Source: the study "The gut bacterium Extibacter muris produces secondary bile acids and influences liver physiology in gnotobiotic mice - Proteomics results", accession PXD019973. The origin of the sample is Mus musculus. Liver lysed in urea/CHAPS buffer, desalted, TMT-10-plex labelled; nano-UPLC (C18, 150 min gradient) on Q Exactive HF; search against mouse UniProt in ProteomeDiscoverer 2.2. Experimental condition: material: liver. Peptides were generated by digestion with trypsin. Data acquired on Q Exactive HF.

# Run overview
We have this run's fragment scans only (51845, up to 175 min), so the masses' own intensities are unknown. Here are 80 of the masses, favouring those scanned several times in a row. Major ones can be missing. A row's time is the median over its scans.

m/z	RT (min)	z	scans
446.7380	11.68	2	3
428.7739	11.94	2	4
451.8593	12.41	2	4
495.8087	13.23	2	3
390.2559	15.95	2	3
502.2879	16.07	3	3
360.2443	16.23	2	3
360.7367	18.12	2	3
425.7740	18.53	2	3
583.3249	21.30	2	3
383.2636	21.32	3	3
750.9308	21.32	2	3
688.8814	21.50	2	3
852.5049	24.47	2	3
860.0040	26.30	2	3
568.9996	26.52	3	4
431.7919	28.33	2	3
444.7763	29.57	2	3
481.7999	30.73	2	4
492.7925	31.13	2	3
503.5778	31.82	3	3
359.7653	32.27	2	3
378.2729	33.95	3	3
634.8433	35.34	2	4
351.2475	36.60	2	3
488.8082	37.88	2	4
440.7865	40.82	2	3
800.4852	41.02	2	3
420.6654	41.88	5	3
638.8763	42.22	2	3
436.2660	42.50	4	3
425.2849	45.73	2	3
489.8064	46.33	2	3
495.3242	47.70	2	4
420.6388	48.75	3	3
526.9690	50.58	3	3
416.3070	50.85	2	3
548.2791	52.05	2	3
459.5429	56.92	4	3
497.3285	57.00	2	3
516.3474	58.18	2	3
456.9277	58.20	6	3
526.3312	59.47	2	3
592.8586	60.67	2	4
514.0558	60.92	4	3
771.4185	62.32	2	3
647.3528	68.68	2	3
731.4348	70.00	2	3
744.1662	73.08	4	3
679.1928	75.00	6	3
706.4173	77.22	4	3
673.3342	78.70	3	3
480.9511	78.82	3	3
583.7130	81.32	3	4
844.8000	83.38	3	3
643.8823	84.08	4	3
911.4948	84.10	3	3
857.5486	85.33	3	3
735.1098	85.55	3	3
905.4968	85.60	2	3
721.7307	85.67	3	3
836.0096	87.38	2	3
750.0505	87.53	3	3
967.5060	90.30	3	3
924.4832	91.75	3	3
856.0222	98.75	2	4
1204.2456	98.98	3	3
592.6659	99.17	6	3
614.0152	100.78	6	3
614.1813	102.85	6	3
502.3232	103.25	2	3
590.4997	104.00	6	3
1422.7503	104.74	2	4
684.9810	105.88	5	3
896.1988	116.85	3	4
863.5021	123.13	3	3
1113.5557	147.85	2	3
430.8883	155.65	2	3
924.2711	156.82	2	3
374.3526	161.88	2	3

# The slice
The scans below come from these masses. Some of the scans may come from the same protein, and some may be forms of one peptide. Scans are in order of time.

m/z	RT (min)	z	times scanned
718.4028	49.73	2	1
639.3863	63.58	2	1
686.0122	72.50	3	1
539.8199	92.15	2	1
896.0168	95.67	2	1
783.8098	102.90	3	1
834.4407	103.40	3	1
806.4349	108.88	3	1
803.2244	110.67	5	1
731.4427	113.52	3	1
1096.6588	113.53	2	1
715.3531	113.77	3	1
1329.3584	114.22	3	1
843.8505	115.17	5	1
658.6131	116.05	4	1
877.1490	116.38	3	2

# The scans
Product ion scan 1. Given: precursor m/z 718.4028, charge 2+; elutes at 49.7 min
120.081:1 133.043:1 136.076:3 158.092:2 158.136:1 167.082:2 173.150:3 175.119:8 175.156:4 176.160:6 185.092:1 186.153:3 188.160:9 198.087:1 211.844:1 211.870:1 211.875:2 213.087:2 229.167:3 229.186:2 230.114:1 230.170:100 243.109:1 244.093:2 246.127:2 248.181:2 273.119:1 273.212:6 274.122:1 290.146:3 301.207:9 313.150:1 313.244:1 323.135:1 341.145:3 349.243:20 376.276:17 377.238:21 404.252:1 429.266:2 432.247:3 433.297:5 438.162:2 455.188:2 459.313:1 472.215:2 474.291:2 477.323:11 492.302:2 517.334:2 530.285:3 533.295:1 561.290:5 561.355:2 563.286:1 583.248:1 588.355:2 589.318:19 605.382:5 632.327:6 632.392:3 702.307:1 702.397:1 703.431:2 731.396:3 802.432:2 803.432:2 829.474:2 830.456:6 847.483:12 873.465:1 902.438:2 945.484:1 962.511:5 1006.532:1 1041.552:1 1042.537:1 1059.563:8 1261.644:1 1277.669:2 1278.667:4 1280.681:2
Peak labels:
mz,ion
376.276,y1 +K(tmt)
477.323,y2 +T
605.382,y3 +Q
847.483,y5 +QN
962.511,y6 +N(deam)
1059.563,y7 +P
530.285,y7^2
377.238,b1 +(tmt)-F
474.291,b2 +P
589.318,b3 +N(deam)
459.313,y2-18
588.355,y3-17
702.397,y4-17
829.474,y5-18
830.456,y5-17
945.484,y6-17
1041.552,y7-18
1042.537,y7-17
349.243,a1
341.145,internal PN(deam)Q
455.188,internal PN(deam)QN
472.215,internal QNQT
583.248,internal PN(deam)QNQ
120.081,F immonium
230.170,cleaved tag
Putative IDs: {"(tmt)-FPN(deam)QNQTK(tmt)": "99%"}
Source protein: Cytochrome c oxidase subunit 6B1 (Cox6b1, P56391)

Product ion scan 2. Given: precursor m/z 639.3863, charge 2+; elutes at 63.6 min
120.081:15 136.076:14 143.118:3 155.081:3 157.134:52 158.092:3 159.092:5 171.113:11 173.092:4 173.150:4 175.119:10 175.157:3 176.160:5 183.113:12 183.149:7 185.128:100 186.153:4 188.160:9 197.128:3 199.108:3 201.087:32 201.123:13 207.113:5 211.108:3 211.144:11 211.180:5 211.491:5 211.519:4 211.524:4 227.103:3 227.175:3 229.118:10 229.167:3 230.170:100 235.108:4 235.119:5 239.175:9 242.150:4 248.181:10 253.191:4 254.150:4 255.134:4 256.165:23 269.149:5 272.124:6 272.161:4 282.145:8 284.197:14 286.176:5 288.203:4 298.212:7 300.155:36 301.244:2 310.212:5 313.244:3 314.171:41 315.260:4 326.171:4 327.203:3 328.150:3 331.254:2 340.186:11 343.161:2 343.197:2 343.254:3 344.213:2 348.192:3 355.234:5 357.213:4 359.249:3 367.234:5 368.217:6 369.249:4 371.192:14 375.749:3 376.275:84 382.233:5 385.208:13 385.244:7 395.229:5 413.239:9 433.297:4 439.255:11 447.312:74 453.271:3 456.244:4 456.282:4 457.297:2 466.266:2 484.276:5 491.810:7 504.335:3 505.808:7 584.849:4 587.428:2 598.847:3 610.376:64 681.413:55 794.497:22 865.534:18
Peak labels:
mz,ion
376.275,y1 +K(tmt)
447.312,y2 +A
610.376,y3 +Y
681.413,y4 +A
794.497,y5 +L
865.534,y6 +A
185.128,b2 +LA
314.171,b3 +E
413.239,b4 +V
484.276,b5 +A
359.249,y1-17
395.229,b4-18
466.266,b5-18
157.134,a2
286.176,a3
385.244,a4
456.282,a5
143.118,internal VA-28
171.113,internal VA
173.092,internal AE-28
201.087,internal AE
201.123,internal EV-28
207.113,internal AY-28
211.108,internal EV-18
229.118,internal EV
235.108,internal AY
256.165,internal ALA
282.145,internal AEV-18
284.197,internal VAL
300.155,internal AEV
348.192,internal LAY
355.234,internal VALA
371.192,internal AEVA
136.076,Y immonium
230.170,cleaved tag
Putative IDs: {"LAEVALAYAK(tmt)": "99%"}
Source protein: Delta-aminolevulinic acid dehydratase (Alad, P10518)

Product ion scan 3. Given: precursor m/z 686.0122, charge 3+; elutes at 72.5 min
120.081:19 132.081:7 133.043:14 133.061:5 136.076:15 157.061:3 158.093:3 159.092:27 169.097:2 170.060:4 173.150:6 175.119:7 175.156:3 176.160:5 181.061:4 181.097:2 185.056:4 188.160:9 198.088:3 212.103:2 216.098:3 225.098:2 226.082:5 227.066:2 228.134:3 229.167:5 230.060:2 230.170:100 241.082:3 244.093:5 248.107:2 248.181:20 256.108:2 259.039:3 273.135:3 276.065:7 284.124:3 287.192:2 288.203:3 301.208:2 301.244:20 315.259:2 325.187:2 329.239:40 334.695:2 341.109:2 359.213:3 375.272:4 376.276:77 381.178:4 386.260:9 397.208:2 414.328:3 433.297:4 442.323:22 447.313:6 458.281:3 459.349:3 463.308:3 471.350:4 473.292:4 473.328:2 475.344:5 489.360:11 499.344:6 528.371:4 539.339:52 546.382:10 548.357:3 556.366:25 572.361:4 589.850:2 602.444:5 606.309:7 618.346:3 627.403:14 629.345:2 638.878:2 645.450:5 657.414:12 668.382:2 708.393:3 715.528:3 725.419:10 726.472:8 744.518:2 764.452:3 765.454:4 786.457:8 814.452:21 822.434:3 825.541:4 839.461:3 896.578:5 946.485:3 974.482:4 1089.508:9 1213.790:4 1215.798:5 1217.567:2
Peak labels:
mz,ion
376.276,y1 +K(tmt)
539.339,y2 +Y
725.419,y3 +W
839.461,y4 +N
329.239,b1 +(tmt)-V
442.323,b2 +L
556.366,b3 +N
814.452,b5 +EE
974.482,b6 +C(cam)
1089.508,b7 +D
1217.567,b8 +Q
708.393,y3-17
822.434,y4-17
668.382,b4-17
301.244,a1
414.328,a2
528.371,a3
786.457,a5
946.485,a6
216.098,internal NE-28
226.082,internal NE-18
228.134,internal LN
244.093,internal NE
276.065,internal C(cam)D
133.043,C(cam) immonium
136.076,Y immonium
159.092,W immonium
230.170,cleaved tag
Putative IDs: {"(tmt)-VLNEEC(cam)DQNWYK(tmt)": "99%"}
Source protein: Growth factor receptor-bound protein 2 (Grb2, Q60631)

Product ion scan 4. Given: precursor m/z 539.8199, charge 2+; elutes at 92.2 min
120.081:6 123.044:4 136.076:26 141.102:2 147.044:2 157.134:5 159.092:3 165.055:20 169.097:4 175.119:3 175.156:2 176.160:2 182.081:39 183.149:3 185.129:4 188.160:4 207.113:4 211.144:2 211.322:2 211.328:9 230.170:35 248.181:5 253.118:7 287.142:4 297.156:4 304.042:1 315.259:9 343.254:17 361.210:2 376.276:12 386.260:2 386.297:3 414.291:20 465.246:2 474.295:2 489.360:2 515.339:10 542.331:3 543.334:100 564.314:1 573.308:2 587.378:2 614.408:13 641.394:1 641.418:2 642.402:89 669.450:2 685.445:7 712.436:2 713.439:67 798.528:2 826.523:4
Peak labels:
mz,ion
182.081,y1 +Y
253.118,y2 +A
343.254,b1 +(tmt)-L
414.291,b2 +A
543.334,b3 +E
642.402,b4 +V
713.439,b5 +A
826.523,b6 +L
315.259,a1
386.297,a2
515.339,a3
614.408,a4
685.445,a5
798.528,a6
157.134,internal AL-28
185.129,internal AL
136.076,Y immonium
230.170,cleaved tag
Putative IDs: {"(tmt)-LAEVALAY": "99%"}
Source protein: Delta-aminolevulinic acid dehydratase (Alad, P10518)

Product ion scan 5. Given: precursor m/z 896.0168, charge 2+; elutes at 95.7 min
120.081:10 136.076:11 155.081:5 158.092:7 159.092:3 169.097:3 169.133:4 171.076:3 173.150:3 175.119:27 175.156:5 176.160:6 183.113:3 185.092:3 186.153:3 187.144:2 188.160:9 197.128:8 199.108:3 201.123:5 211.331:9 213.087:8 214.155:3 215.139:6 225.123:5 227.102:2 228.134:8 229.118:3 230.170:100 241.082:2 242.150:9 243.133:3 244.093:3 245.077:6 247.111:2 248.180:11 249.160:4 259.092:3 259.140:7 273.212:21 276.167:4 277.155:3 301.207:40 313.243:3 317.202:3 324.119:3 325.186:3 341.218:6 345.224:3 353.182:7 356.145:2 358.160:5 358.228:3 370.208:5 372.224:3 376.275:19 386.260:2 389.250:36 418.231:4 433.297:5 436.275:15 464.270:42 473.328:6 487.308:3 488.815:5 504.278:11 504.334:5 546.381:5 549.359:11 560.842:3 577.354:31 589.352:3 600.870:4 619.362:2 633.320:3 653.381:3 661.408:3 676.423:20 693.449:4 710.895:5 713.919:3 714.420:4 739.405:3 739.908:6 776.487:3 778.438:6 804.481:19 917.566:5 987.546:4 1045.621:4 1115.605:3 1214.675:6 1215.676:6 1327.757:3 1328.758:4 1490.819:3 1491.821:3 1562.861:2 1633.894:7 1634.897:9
Peak labels:
mz,ion
175.119,y1 +R
276.167,y2 +T
389.250,y3 +L
504.278,y4 +D
633.320,y5 +E
987.546,y8 +LQI
1115.605,y9 +Q
1214.675,y10 +V
1327.757,y11 +I
1490.819,y12 +Y
301.207,b1 +(tmt)-A
464.270,b2 +Y
577.354,b3 +I
676.423,b4 +V
804.481,b5 +Q
917.566,b6 +L
1045.621,b7 +Q
158.092,y1-17
259.140,y2-17
372.224,y3-17
273.212,a1
436.275,a2
549.359,a3
776.487,a5
187.144,internal LT-28
197.128,internal LT-18
201.123,internal DL-28
214.155,internal QL-28
215.139,internal LT
225.123,internal IE-18
228.134,internal VQ
229.118,internal DL
242.150,internal QL
243.133,internal IE
245.077,internal ED
249.160,internal YI-28
277.155,internal YI
341.218,internal IVQ
358.160,internal IED
370.208,internal QLQ
136.076,Y immonium
230.170,cleaved tag
1215.676,y10 isotope
1328.758,y11 isotope
1491.821,y12 isotope
Putative IDs: {"(tmt)-AYIVQLQIEDLTR": "99%"}
Source protein: Splicing factor 1 (Sf1, Q64213)

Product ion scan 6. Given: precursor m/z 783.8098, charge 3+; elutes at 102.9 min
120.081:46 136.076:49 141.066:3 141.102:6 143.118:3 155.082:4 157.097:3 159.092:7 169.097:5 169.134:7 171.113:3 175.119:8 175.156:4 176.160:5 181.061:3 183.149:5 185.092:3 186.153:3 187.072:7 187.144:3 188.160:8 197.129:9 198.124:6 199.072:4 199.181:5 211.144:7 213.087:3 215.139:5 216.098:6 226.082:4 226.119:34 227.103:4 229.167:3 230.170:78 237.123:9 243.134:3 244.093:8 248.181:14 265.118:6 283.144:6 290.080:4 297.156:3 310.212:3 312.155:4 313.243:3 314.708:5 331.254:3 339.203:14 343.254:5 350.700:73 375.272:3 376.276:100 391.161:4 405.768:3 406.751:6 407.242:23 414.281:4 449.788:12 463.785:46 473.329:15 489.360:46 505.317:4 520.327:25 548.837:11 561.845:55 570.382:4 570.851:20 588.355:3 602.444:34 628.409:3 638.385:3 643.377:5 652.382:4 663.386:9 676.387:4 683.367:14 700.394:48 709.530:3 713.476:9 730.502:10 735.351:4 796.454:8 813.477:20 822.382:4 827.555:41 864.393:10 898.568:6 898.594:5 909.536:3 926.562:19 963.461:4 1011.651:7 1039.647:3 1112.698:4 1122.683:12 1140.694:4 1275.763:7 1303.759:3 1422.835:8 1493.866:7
Peak labels:
mz,ion
376.276,y1 +K(tmt)
489.360,y2 +L
602.444,y3 +L
730.502,y4 +Q
827.555,y5 +P
414.281,y5^2
898.594,y6 +A
700.394,b5
350.700,b5^2
813.477,b6 +I
407.242,b6^2
926.562,b7 +I
463.785,b7^2
1039.647,b8 +I
520.327,b8^2
1140.694,b9 +T
570.851,b9^2
1303.759,b10 +Y
652.382,b10^2
713.476,y4-17
405.768,y5-17^2
683.367,b5-17
796.454,b6-17
909.536,b7-17
1122.683,b9-18
561.845,b9-18^2
643.377,b10-18^2
898.568,a7
1011.651,a8
1112.698,a9
1275.763,a10
141.102,internal AP-28
169.097,internal AP
187.072,internal AD
187.144,internal IT-28
197.129,internal IT-18
198.124,internal PQ-28
215.139,internal IT
226.119,internal PQ
237.123,internal TY-28
244.093,internal GAD
265.118,internal TY
297.156,internal APQ
339.203,internal PQL
120.081,F immonium
136.076,Y immonium
230.170,cleaved tag
Putative IDs: {"(tmt)-RAGADIIITYFAPQLLK(tmt) with an M+1 precursor": "99%"}
Source protein: Delta-aminolevulinic acid dehydratase (Alad, P10518)

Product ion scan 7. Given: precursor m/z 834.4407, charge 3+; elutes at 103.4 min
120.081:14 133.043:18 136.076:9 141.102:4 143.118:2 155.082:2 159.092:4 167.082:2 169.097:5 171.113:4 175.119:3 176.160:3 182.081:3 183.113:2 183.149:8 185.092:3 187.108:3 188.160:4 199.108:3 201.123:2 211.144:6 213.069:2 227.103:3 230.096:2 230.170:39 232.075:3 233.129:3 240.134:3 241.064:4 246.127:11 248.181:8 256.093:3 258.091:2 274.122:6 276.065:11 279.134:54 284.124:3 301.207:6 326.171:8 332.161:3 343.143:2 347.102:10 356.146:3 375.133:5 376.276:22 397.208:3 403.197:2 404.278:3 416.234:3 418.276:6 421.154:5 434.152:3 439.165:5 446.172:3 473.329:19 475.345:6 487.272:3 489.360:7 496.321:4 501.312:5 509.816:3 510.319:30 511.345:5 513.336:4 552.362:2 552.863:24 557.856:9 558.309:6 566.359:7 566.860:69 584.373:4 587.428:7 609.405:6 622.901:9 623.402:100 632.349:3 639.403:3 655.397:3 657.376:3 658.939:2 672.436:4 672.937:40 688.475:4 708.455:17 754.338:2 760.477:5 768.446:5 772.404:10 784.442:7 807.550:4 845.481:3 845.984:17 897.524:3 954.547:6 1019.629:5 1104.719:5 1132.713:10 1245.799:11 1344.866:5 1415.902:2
Peak labels:
mz,ion
182.081,y1 +Y
279.134,y2 +P
439.165,y3 +C(cam)
587.428,b1 +(tmt)-K(tmt)
688.475,b2 +T
418.276,b3^2 +F
1019.629,b5 +PS
510.319,b5^2
1132.713,b6 +L
566.860,b6^2
1245.799,b7 +L
623.402,b7^2
1344.866,b8 +V
672.937,b8^2
1415.902,b9 +A
708.455,b9^2
845.984,b11^2 +C(cam)D
421.154,y3-18
501.312,b5-18^2
557.856,b6-18^2
807.550,a3
1104.719,a6
143.118,internal VA-28
167.082,internal PS-18
171.113,internal VA
183.113,internal SL-18
185.092,internal PS
201.123,internal SL
230.096,internal C(cam)P-28
232.075,internal AC(cam)
246.127,internal C(cam)L-28
258.091,internal C(cam)P
274.122,internal C(cam)L
276.065,internal C(cam)D
332.161,internal FPS
347.102,internal AC(cam)D
375.133,internal C(cam)DV
434.152,internal C(cam)LC(cam)
446.172,internal VAC(cam)D
120.081,F immonium
133.043,C(cam) immonium
136.076,Y immonium
230.170,cleaved tag
Putative IDs: {"(tmt)-K(tmt)TFPSLLVAC(cam)DVC(cam)LC(cam)PY": "99%"}
Source protein: Delta-aminolevulinic acid dehydratase (Alad, P10518)

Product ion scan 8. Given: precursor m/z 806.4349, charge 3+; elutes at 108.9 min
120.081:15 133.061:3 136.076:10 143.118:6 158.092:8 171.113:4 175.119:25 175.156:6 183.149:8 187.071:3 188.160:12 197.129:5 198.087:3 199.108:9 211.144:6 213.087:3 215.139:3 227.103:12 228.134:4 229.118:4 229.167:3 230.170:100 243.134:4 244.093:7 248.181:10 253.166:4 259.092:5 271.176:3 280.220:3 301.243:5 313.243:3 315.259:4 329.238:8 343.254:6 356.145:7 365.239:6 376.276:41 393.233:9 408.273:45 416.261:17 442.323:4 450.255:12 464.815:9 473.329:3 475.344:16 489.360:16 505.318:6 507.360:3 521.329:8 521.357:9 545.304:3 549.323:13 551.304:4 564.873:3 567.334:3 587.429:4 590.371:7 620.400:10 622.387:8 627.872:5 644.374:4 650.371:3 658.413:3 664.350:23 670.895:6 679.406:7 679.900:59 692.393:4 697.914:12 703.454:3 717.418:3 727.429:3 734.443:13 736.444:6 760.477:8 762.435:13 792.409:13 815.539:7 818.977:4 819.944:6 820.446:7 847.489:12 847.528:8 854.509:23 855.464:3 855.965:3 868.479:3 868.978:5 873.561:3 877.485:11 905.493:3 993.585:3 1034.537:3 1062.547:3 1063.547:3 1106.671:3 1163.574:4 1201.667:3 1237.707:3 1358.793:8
Peak labels:
mz,ion
175.119,y1 +R
416.261,y4 +AGL
545.304,y5 +E
644.374,y6 +V
854.509,y8 +PL
627.872,y11^2 +MLR
692.393,y12^2 +E
877.485,y15^2 +QLE
393.233,b1 +(tmt)-Y
450.255,b2 +G
549.323,b3 +V
664.350,b4 +N(deam)
792.409,b5 +Q
905.493,b6 +L
1034.537,b7 +E
1163.574,b8 +E
158.092,y1-17
271.176,y2-17
993.585,y9-17
1106.671,y10-17
1237.707,y11-17
868.479,y15-18^2
868.978,y15-17^2
365.239,a1
521.329,a3
136.076,Y immonium
230.170,cleaved tag
Putative IDs: {"(tmt)-YGVN(deam)QLEEMLRPLVEAGLR": "90%"}
Source protein: Delta-aminolevulinic acid dehydratase (Alad, P10518)

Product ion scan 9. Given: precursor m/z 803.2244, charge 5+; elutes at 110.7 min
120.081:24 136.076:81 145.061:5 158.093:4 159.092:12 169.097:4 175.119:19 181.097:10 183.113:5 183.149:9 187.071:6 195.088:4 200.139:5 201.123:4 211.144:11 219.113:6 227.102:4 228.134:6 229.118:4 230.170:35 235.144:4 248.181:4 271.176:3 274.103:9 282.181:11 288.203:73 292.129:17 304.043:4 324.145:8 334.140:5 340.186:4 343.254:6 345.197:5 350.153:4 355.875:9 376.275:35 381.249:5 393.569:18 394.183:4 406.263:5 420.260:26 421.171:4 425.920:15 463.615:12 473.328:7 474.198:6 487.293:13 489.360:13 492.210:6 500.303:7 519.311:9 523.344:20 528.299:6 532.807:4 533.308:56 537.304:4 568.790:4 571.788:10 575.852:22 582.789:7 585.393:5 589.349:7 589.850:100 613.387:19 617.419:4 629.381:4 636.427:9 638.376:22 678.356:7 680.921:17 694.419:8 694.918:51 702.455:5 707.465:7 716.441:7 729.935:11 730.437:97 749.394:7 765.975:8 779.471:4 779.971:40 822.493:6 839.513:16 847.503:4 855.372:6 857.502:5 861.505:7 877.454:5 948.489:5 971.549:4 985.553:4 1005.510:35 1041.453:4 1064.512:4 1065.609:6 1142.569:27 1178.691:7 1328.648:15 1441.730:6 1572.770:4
Peak labels:
mz,ion
175.119,y1 +R
288.203,y2 +L
678.356,y6
749.394,y7 +A
877.454,y8 +Q
948.489,y9 +A
1005.510,y10 +G
1142.569,y11 +H
571.788,y11^2
1328.648,y12 +W
1441.730,y13 +L
1572.770,y14 +M
345.197,b1 +(tmt)-D
702.455,b2 +K(tmt)
839.513,b3 +H
420.260,b3^2
1065.609,b5 +PE
533.308,b5^2
355.875,b5^3
1178.691,b6 +L
589.850,b6^2
393.569,b6^3
638.376,b7^2 +P
425.920,b7^3
694.918,b8^2 +L
463.615,b8^3
730.437,b9^2 +A
487.293,b9^3
779.971,b10^2 +V
861.505,b11^2 +Y
158.093,y1-17
271.176,y2-17
822.493,b3-17
145.061,internal SG
183.149,internal LP-28
187.071,internal GE
195.088,internal HG
200.139,internal QV-28
201.123,internal DL-28
211.144,internal LP
219.113,internal FA
227.102,internal PE
228.134,internal QV
229.118,internal DL
274.103,internal SGE
282.181,internal PLA
292.129,internal YQ
324.145,internal WH
334.140,internal GEF
340.186,internal PEL
350.153,internal FAM
381.249,internal PLAV
394.183,internal HGAQ
421.171,internal SGEF
120.081,F immonium
136.076,Y immonium
159.092,W immonium
230.170,cleaved tag
Putative IDs: {"(tmt)-DK(tmt)HPELPLAVYQVSGEFAMLWHGAQAGAFDLR": "99%"}
Source protein: Delta-aminolevulinic acid dehydratase (Alad, P10518)

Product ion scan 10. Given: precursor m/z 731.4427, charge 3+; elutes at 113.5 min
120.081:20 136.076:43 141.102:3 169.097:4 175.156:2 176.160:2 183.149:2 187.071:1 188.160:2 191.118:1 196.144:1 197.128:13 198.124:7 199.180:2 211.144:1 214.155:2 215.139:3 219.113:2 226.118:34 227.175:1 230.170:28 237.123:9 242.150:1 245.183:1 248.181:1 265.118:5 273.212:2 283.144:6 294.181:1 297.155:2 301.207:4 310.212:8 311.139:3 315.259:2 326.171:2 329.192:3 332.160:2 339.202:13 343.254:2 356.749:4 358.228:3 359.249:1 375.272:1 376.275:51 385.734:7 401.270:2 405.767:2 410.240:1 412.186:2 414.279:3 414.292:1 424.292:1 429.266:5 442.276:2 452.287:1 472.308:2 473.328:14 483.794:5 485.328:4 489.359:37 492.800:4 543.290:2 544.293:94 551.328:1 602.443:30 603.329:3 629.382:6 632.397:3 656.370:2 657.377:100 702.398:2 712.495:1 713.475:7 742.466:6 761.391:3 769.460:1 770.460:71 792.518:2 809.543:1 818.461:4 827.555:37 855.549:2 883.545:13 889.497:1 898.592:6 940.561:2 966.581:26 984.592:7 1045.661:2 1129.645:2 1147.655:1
Peak labels:
mz,ion
376.275,y1 +K(tmt)
489.359,y2 +L
245.183,y2^2
602.443,y3 +L
827.555,y5 +PQ
414.279,y5^2
898.592,y6 +A
1045.661,y7 +F
301.207,b1 +(tmt)-A
358.228,b2 +G
429.266,b3 +A
544.293,b4 +D
657.377,b5 +I
770.460,b6 +I
883.545,b7 +I
984.592,b8 +T
1147.655,b9 +Y
359.249,y1-17
712.495,y4-18
713.475,y4-17
405.767,y5-17^2
966.581,b8-18
1129.645,b9-18
273.212,a1
401.270,a3
629.382,a5
742.466,a6
855.549,a7
141.102,internal AP-28
169.097,internal AP
187.071,internal AD
191.118,internal FA-28
197.128,internal IT-18
198.124,internal PQ-28
199.180,internal II-28
214.155,internal QL-28
215.139,internal IT
219.113,internal FA
226.118,internal PQ
227.175,internal II
237.123,internal TY-28
242.150,internal QL
265.118,internal TY
283.144,internal YF-28
297.155,internal APQ
311.139,internal YF
339.202,internal PQL
410.240,internal APQL
412.186,internal TYF
452.287,internal PQLL
120.081,F immonium
136.076,Y immonium
230.170,cleaved tag
Putative IDs: {"(tmt)-AGADIIITYFAPQLLK(tmt)": "99%"}
Source protein: Delta-aminolevulinic acid dehydratase (Alad, P10518)

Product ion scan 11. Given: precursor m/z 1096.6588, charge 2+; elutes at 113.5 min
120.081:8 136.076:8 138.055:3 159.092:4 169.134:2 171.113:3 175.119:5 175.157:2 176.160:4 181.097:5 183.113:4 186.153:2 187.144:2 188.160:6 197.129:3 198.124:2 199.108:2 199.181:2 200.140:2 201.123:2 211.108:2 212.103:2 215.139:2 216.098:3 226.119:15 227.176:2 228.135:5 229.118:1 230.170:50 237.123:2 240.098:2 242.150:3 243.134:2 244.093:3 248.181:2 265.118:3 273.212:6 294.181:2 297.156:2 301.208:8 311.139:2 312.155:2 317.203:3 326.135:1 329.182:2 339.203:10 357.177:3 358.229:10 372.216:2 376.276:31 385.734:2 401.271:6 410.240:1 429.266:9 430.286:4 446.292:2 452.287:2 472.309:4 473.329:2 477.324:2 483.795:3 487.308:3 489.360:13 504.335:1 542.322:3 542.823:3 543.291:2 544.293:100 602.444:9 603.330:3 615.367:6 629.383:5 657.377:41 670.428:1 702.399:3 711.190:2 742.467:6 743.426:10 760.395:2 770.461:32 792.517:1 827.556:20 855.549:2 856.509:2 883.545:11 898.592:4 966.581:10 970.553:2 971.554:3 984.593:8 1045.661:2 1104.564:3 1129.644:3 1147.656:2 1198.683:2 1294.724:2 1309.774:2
Same neutral mass as scan 10, at another charge and at about the same time. The peaks in common include scan 10's b8, b9, y1, y2, y3, y5, y6 and y7.
Peak labels:
mz,ion
376.276,y1 +K(tmt)
489.360,y2 +L
602.444,y3 +L
827.556,y5 +PQ
898.592,y6 +A
1045.661,y7 +F
1309.774,y9 +TY
301.208,b1 +(tmt)-A
358.229,b2 +G
429.266,b3 +A
544.293,b4 +D
657.377,b5 +I
770.461,b6 +I
883.545,b7 +I
984.593,b8 +T
1147.656,b9 +Y
1294.724,b10 +F
966.581,b8-18
1129.644,b9-18
273.212,a1
401.271,a3
629.383,a5
742.467,a6
855.549,a7
187.144,internal IT-28
197.129,internal IT-18
198.124,internal PQ-28
199.181,internal II-28
201.123,internal DI-28
215.139,internal IT
226.119,internal PQ
227.176,internal II
229.118,internal DI
237.123,internal TY-28
242.150,internal QL
244.093,internal GAD
265.118,internal TY
297.156,internal APQ
311.139,internal YF
339.203,internal PQL
357.177,internal GADI
410.240,internal APQL
452.287,internal PQLL
120.081,F immonium
136.076,Y immonium
230.170,cleaved tag
Putative IDs: {"(tmt)-AGADIIITYFAPQLLK(tmt)": "99%"}
Source protein: Delta-aminolevulinic acid dehydratase (Alad, P10518)

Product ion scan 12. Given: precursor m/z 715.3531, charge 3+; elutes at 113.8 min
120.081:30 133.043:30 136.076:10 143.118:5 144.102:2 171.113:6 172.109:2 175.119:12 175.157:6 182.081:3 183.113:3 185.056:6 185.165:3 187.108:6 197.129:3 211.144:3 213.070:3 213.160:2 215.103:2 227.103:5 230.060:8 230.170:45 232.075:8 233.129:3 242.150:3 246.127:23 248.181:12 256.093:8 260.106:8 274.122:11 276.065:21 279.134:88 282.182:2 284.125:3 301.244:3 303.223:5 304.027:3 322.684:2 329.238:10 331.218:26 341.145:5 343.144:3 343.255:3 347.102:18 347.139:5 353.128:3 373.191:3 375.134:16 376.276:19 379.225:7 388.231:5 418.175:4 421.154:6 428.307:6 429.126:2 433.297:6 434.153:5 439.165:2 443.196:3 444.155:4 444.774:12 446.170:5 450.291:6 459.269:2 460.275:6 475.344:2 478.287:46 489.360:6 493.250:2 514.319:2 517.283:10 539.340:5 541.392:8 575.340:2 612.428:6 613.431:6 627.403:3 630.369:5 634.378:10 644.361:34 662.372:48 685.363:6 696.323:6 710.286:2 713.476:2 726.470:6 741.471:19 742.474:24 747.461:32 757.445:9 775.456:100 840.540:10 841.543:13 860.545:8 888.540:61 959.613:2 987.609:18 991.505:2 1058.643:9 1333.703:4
Compared with scan 7, this peptide measures about 357.26 Da lighter. Shared peaks include that scan's y1, y2 and y3. Moved by the same mass: that scan's b2 to 331.218 (b1 here), b5 to 662.372 (b4 here), b6 to 775.456 (b5 here), b7 to 888.540 (b6 here), b8 to 987.609 (b7 here).
Peak labels:
mz,ion
182.081,y1 +Y
279.134,y2 +P
439.165,y3 +C(cam)
331.218,b1 +(tmt)-T
478.287,b2 +F
575.340,b3 +P
662.372,b4 +S
775.456,b5 +L
888.540,b6 +L
987.609,b7 +V
1058.643,b8 +A
1333.703,b10 +C(cam)D
421.154,y3-18
460.275,b2-18
644.361,b4-18
757.445,b5-18
303.223,a1
450.291,a2
634.378,a4
747.461,a5
860.545,a6
959.613,a7
143.118,internal VA-28
171.113,internal VA
185.165,internal LV-28
187.108,internal DV-28
213.160,internal LV
215.103,internal DV
232.075,internal AC(cam)
246.127,internal C(cam)L-28
260.106,internal VC(cam)
274.122,internal C(cam)L
276.065,internal C(cam)D
347.102,internal AC(cam)D
373.191,internal VC(cam)L
375.134,internal C(cam)DV
434.153,internal C(cam)LC(cam)
446.170,internal VAC(cam)D
120.081,F immonium
133.043,C(cam) immonium
136.076,Y immonium
230.170,cleaved tag
Putative IDs: {"(tmt)-TFPSLLVAC(cam)DVC(cam)LC(cam)PY": "99%"}
Source protein: Delta-aminolevulinic acid dehydratase (Alad, P10518)

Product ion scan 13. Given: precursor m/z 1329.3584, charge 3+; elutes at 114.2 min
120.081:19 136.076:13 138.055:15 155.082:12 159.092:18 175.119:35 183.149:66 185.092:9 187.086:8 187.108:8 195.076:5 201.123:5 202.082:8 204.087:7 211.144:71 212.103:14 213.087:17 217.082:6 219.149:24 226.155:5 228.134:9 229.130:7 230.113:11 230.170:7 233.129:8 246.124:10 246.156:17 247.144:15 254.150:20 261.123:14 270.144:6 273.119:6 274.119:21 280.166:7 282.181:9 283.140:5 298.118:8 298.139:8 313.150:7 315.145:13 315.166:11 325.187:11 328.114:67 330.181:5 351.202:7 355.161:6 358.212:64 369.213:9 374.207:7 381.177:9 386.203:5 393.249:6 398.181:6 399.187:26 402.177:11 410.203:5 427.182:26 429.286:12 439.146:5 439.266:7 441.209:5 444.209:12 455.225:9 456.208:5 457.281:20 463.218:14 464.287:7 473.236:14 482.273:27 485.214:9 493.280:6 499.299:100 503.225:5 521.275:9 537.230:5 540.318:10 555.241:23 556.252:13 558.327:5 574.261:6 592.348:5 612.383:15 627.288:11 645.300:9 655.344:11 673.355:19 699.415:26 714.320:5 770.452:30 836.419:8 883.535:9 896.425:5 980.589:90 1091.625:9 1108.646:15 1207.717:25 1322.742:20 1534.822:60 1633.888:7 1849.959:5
Peak labels:
mz,ion
175.119,y1 +R
246.156,y2 +A
499.299,y5 +PGV
612.383,y6 +L
699.415,y7 +S
770.452,y8 +A
883.535,y9 +I
980.589,y10 +P
1108.646,y11 +Q
1207.717,y12 +V
1322.742,y13 +D
1534.822,y15 +PD
1633.888,y16 +V
1849.959,y18 +TD
274.119,b2 +SW
402.177,b3 +Q
503.225,b4 +T
574.261,b5 +A
645.300,b6 +A
229.130,y2-17
482.273,y5-17
1091.625,y11-17
485.214,b4-18
556.252,b5-18
627.288,b6-18
714.320,b7-18
246.124,a2
155.082,internal PG
183.149,internal PI-28
185.092,internal PD-28
187.108,internal VS
201.123,internal TV
202.082,internal SN
211.144,internal PI
212.103,internal QT-18
213.087,internal PD
217.082,internal TD
219.149,internal FV-28
228.134,internal NL
230.113,internal QT
233.129,internal YP-28
247.144,internal FV
254.150,internal PGV
261.123,internal YP
273.119,internal ASN
282.181,internal PIA
315.145,internal WQ
315.166,internal SNL
325.187,internal VQP
328.114,internal PDD
358.212,internal PIF
369.213,internal PIAS
374.207,internal IYP
386.203,internal ASNL
427.182,internal DVPD
457.281,internal PIFV
463.218,internal FVTD
521.275,internal YPIF
555.241,internal PDDVQ
558.327,internal PIFVT
673.355,internal PIFVTD
120.081,F immonium
136.076,Y immonium
159.092,W immonium
Putative IDs: {"SWQTAASTVSASNLIYPIFVTDVPDDVQPIASLPGVAR": "99%"}
Source protein: Delta-aminolevulinic acid dehydratase (Alad, P10518)

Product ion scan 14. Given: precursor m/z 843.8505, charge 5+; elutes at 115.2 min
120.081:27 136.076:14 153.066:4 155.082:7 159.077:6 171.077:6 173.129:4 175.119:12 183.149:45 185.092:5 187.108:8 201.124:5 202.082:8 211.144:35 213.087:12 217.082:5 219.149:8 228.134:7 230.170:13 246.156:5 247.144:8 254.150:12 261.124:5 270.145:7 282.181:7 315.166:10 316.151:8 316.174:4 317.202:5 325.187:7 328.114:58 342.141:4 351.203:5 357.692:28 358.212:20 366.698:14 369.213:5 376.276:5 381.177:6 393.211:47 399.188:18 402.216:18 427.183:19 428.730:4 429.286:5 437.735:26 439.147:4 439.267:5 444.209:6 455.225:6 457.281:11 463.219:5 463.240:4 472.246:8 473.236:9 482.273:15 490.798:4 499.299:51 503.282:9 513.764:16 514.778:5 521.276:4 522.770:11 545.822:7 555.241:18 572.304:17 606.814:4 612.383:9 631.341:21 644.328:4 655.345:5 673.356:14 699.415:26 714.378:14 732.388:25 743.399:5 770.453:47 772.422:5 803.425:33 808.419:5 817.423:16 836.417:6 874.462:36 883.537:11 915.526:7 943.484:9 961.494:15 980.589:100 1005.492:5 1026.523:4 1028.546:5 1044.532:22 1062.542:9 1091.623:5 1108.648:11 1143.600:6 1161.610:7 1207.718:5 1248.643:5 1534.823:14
Compared with scan 13, this peptide measures about 229.16 Da heavier. Recurring here: scan 13's y6, y7, y8, y9, y10, y11, y12 and y15. Moved by the same mass: that scan's b2 to 503.282, b3 to 631.341, b4 to 732.388, b5 to 803.425, b6 to 874.462.
Peak labels:
mz,ion
175.119,y1 +R
246.156,y2 +A
499.299,y5 +PGV
612.383,y6 +L
699.415,y7 +S
770.453,y8 +A
883.537,y9 +I
980.589,y10 +P
490.798,y10^2
1108.648,y11 +Q
1207.718,y12 +V
1534.823,y15 +PDD
743.399,y36^5
317.202,b1 +(tmt)-S
503.282,b2 +W
631.341,b3 +Q
732.388,b4 +T
803.425,b5 +A
874.462,b6 +A
961.494,b7 +S
1062.542,b8 +T
1161.610,b9 +V
1248.643,b10 +S
482.273,y5-17
1091.623,y11-17
545.822,y11-18^2
714.378,b4-18
943.484,b7-18
1044.532,b8-18
1143.600,b9-18
155.082,internal PG
159.077,internal AS
173.129,internal TV-28
183.149,internal PI-28
185.092,internal PD-28
187.108,internal VS
201.124,internal TV
202.082,internal SN
211.144,internal PI
213.087,internal PD
217.082,internal TD
219.149,internal FV-28
228.134,internal NL
247.144,internal FV
254.150,internal PGV
261.124,internal YP
282.181,internal PIA
315.166,internal SNL
316.151,internal VTD
325.187,internal VQP
328.114,internal PDD
358.212,internal PIF
369.213,internal PIAS
427.183,internal DVPD
457.281,internal PIFV
463.219,internal FVTD
521.276,internal YPIF
555.241,internal PDDVQ
673.356,internal PIFVTD
120.081,F immonium
136.076,Y immonium
230.170,cleaved tag
Putative IDs: {"(tmt)-SWQTAASTVSASNLIYPIFVTDVPDDVQPIASLPGVAR": "99%"}
Source protein: Delta-aminolevulinic acid dehydratase (Alad, P10518)

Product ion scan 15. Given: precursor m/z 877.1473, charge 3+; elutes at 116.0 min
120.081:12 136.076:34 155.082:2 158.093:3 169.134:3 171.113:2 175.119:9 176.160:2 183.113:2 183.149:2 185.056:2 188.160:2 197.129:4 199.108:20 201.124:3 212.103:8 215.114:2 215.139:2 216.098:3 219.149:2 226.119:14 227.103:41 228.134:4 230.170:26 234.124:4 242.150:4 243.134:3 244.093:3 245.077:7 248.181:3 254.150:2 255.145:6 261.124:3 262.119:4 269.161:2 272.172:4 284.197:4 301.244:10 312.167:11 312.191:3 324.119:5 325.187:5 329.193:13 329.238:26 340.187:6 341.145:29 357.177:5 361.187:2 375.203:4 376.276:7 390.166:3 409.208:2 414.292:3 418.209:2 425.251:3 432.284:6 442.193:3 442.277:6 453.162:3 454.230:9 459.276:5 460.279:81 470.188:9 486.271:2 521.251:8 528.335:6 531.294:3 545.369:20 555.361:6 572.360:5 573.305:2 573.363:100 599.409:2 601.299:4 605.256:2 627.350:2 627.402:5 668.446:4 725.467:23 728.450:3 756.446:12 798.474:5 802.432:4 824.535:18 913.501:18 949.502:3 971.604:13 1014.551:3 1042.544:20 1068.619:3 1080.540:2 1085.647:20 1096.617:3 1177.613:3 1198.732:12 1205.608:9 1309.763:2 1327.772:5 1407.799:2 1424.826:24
Peak labels:
mz,ion
175.119,y1 +R
272.172,y2 +P
329.193,y3 +G
442.277,y4 +I
555.361,y5 +L
668.446,y6 +L
725.467,y7 +G
824.535,y8 +V
971.604,y9 +F
1085.647,y10 +N
1198.732,y11 +I
1327.772,y12 +E
1424.826,y13 +P
329.238,b1 +(tmt)-V
460.279,b2 +M
573.363,b3 +I
798.474,b5 +PQ
913.501,b6 +D
1042.544,b7 +E
1205.608,b8 +Y
158.093,y1-17
255.145,y2-17
312.167,y3-17
425.251,y4-17
1068.619,y10-17
1309.763,y12-18
1407.799,y13-17
301.244,a1
432.284,a2
545.369,a3
1014.551,a7
1177.613,a8
155.082,internal GP
171.113,internal GL
199.108,internal PE-28
215.139,internal EI-28
216.098,internal QD-28
226.119,internal PQ
227.103,internal PE
228.134,internal IN
234.124,internal NF-28
243.134,internal EI
244.093,internal QD
245.077,internal DE
261.124,internal YP
262.119,internal NF
284.197,internal GLL
340.187,internal PEI
341.145,internal PQD
357.177,internal EIN
361.187,internal NFV
375.203,internal INF
390.166,internal EYP
418.209,internal NFVG
454.230,internal IPQD
470.188,internal PQDE
601.299,internal PEINF
120.081,F immonium
136.076,Y immonium
230.170,cleaved tag
Putative IDs: {"(tmt)-VMIPQDEYPEINFVGLLIGPR": "99%"}
Source protein: Splicing factor 1 (Sf1, Q64213)

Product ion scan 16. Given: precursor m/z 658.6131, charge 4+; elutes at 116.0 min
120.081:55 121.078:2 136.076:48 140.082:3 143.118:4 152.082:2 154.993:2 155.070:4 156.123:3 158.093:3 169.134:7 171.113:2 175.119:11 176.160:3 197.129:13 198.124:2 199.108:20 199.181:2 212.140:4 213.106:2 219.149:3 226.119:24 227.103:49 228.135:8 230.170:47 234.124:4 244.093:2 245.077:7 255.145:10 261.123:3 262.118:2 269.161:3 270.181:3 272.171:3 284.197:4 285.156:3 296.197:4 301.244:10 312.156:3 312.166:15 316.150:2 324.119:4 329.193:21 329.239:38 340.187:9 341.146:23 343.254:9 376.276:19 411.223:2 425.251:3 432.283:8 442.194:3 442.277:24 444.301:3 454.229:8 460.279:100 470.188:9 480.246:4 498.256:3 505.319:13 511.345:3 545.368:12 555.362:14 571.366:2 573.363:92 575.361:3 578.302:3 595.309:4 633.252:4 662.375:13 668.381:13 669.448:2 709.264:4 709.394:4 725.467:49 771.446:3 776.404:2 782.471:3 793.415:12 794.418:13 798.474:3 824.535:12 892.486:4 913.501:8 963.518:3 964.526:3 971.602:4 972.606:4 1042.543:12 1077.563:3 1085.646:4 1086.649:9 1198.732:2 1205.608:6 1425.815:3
Peak labels:
mz,ion
175.119,y1 +R
272.171,y2 +P
329.193,y3 +G
442.277,y4 +I
555.362,y5 +L
725.467,y7 +GL
824.535,y8 +V
971.602,y9 +F
1085.646,y10 +N
1198.732,y11 +I
329.239,b1 +(tmt)-V
460.279,b2 +M
573.363,b3 +I
798.474,b5 +PQ
913.501,b6 +D
1042.543,b7 +E
1205.608,b8 +Y
158.093,y1-17
255.145,y2-17
312.166,y3-17
425.251,y4-17
301.244,a1
432.283,a2
545.368,a3
143.118,internal GL-28
171.113,internal GL
198.124,internal PQ-28
199.108,internal PE-28
226.119,internal PQ
227.103,internal PE
228.135,internal IN
234.124,internal NF-28
244.093,internal QD
245.077,internal DE
261.123,internal YP
262.118,internal NF
270.181,internal VGL
284.197,internal GLL
340.187,internal PEI
341.146,internal PQD
454.229,internal IPQD
470.188,internal PQDE
633.252,internal PQDEY
120.081,F immonium
136.076,Y immonium
230.170,cleaved tag
972.606,y9 isotope
1086.649,y10 isotope
Putative IDs: {"(tmt)-VMIPQDEYPEINFVGLLIGPR with an M+2 precursor": "99%"}
Source protein: Splicing factor 1 (Sf1, Q64213)

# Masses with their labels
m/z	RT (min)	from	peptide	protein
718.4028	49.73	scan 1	(tmt)-FPN(deam)QNQTK(tmt)	Cox6b1
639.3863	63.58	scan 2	LAEVALAYAK(tmt)	Alad
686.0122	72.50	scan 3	(tmt)-VLNEEC(cam)DQNWYK(tmt)	Grb2
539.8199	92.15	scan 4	(tmt)-LAEVALAY	Alad
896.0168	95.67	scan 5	(tmt)-AYIVQLQIEDLTR	Sf1
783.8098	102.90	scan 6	(tmt)-RAGADIIITYFAPQLLK(tmt) with an M+1 precursor	Alad
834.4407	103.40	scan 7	(tmt)-K(tmt)TFPSLLVAC(cam)DVC(cam)LC(cam)PY	Alad
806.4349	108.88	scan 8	(tmt)-YGVN(deam)QLEEMLRPLVEAGLR	Alad
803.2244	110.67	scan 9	(tmt)-DK(tmt)HPELPLAVYQVSGEFAMLWHGAQAGAFDLR	Alad
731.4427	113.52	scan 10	(tmt)-AGADIIITYFAPQLLK(tmt)	Alad
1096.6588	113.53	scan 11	(tmt)-AGADIIITYFAPQLLK(tmt)	Alad
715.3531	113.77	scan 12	(tmt)-TFPSLLVAC(cam)DVC(cam)LC(cam)PY	Alad
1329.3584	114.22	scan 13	SWQTAASTVSASNLIYPIFVTDVPDDVQPIASLPGVAR	Alad
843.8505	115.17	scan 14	(tmt)-SWQTAASTVSASNLIYPIFVTDVPDDVQPIASLPGVAR	Alad
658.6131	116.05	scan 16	(tmt)-VMIPQDEYPEINFVGLLIGPR with an M+2 precursor	Sf1
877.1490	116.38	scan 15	(tmt)-VMIPQDEYPEINFVGLLIGPR	Sf1

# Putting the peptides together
- Scans 2, 4, 6, 7, 8, 9, 10, 11, 12, 13 and 14: 9 peptides of Delta-aminolevulinic acid dehydratase (Alad, P10518). These scans cover residues 18-74, 110-126, 150-159, 266-297 and 309-325 of its 330 residues.
- Scans 5, 15 and 16: 2 peptides of Splicing factor 1 (Sf1, Q64213). These scans cover residues 51-63 and 140-160 of its 653 residues.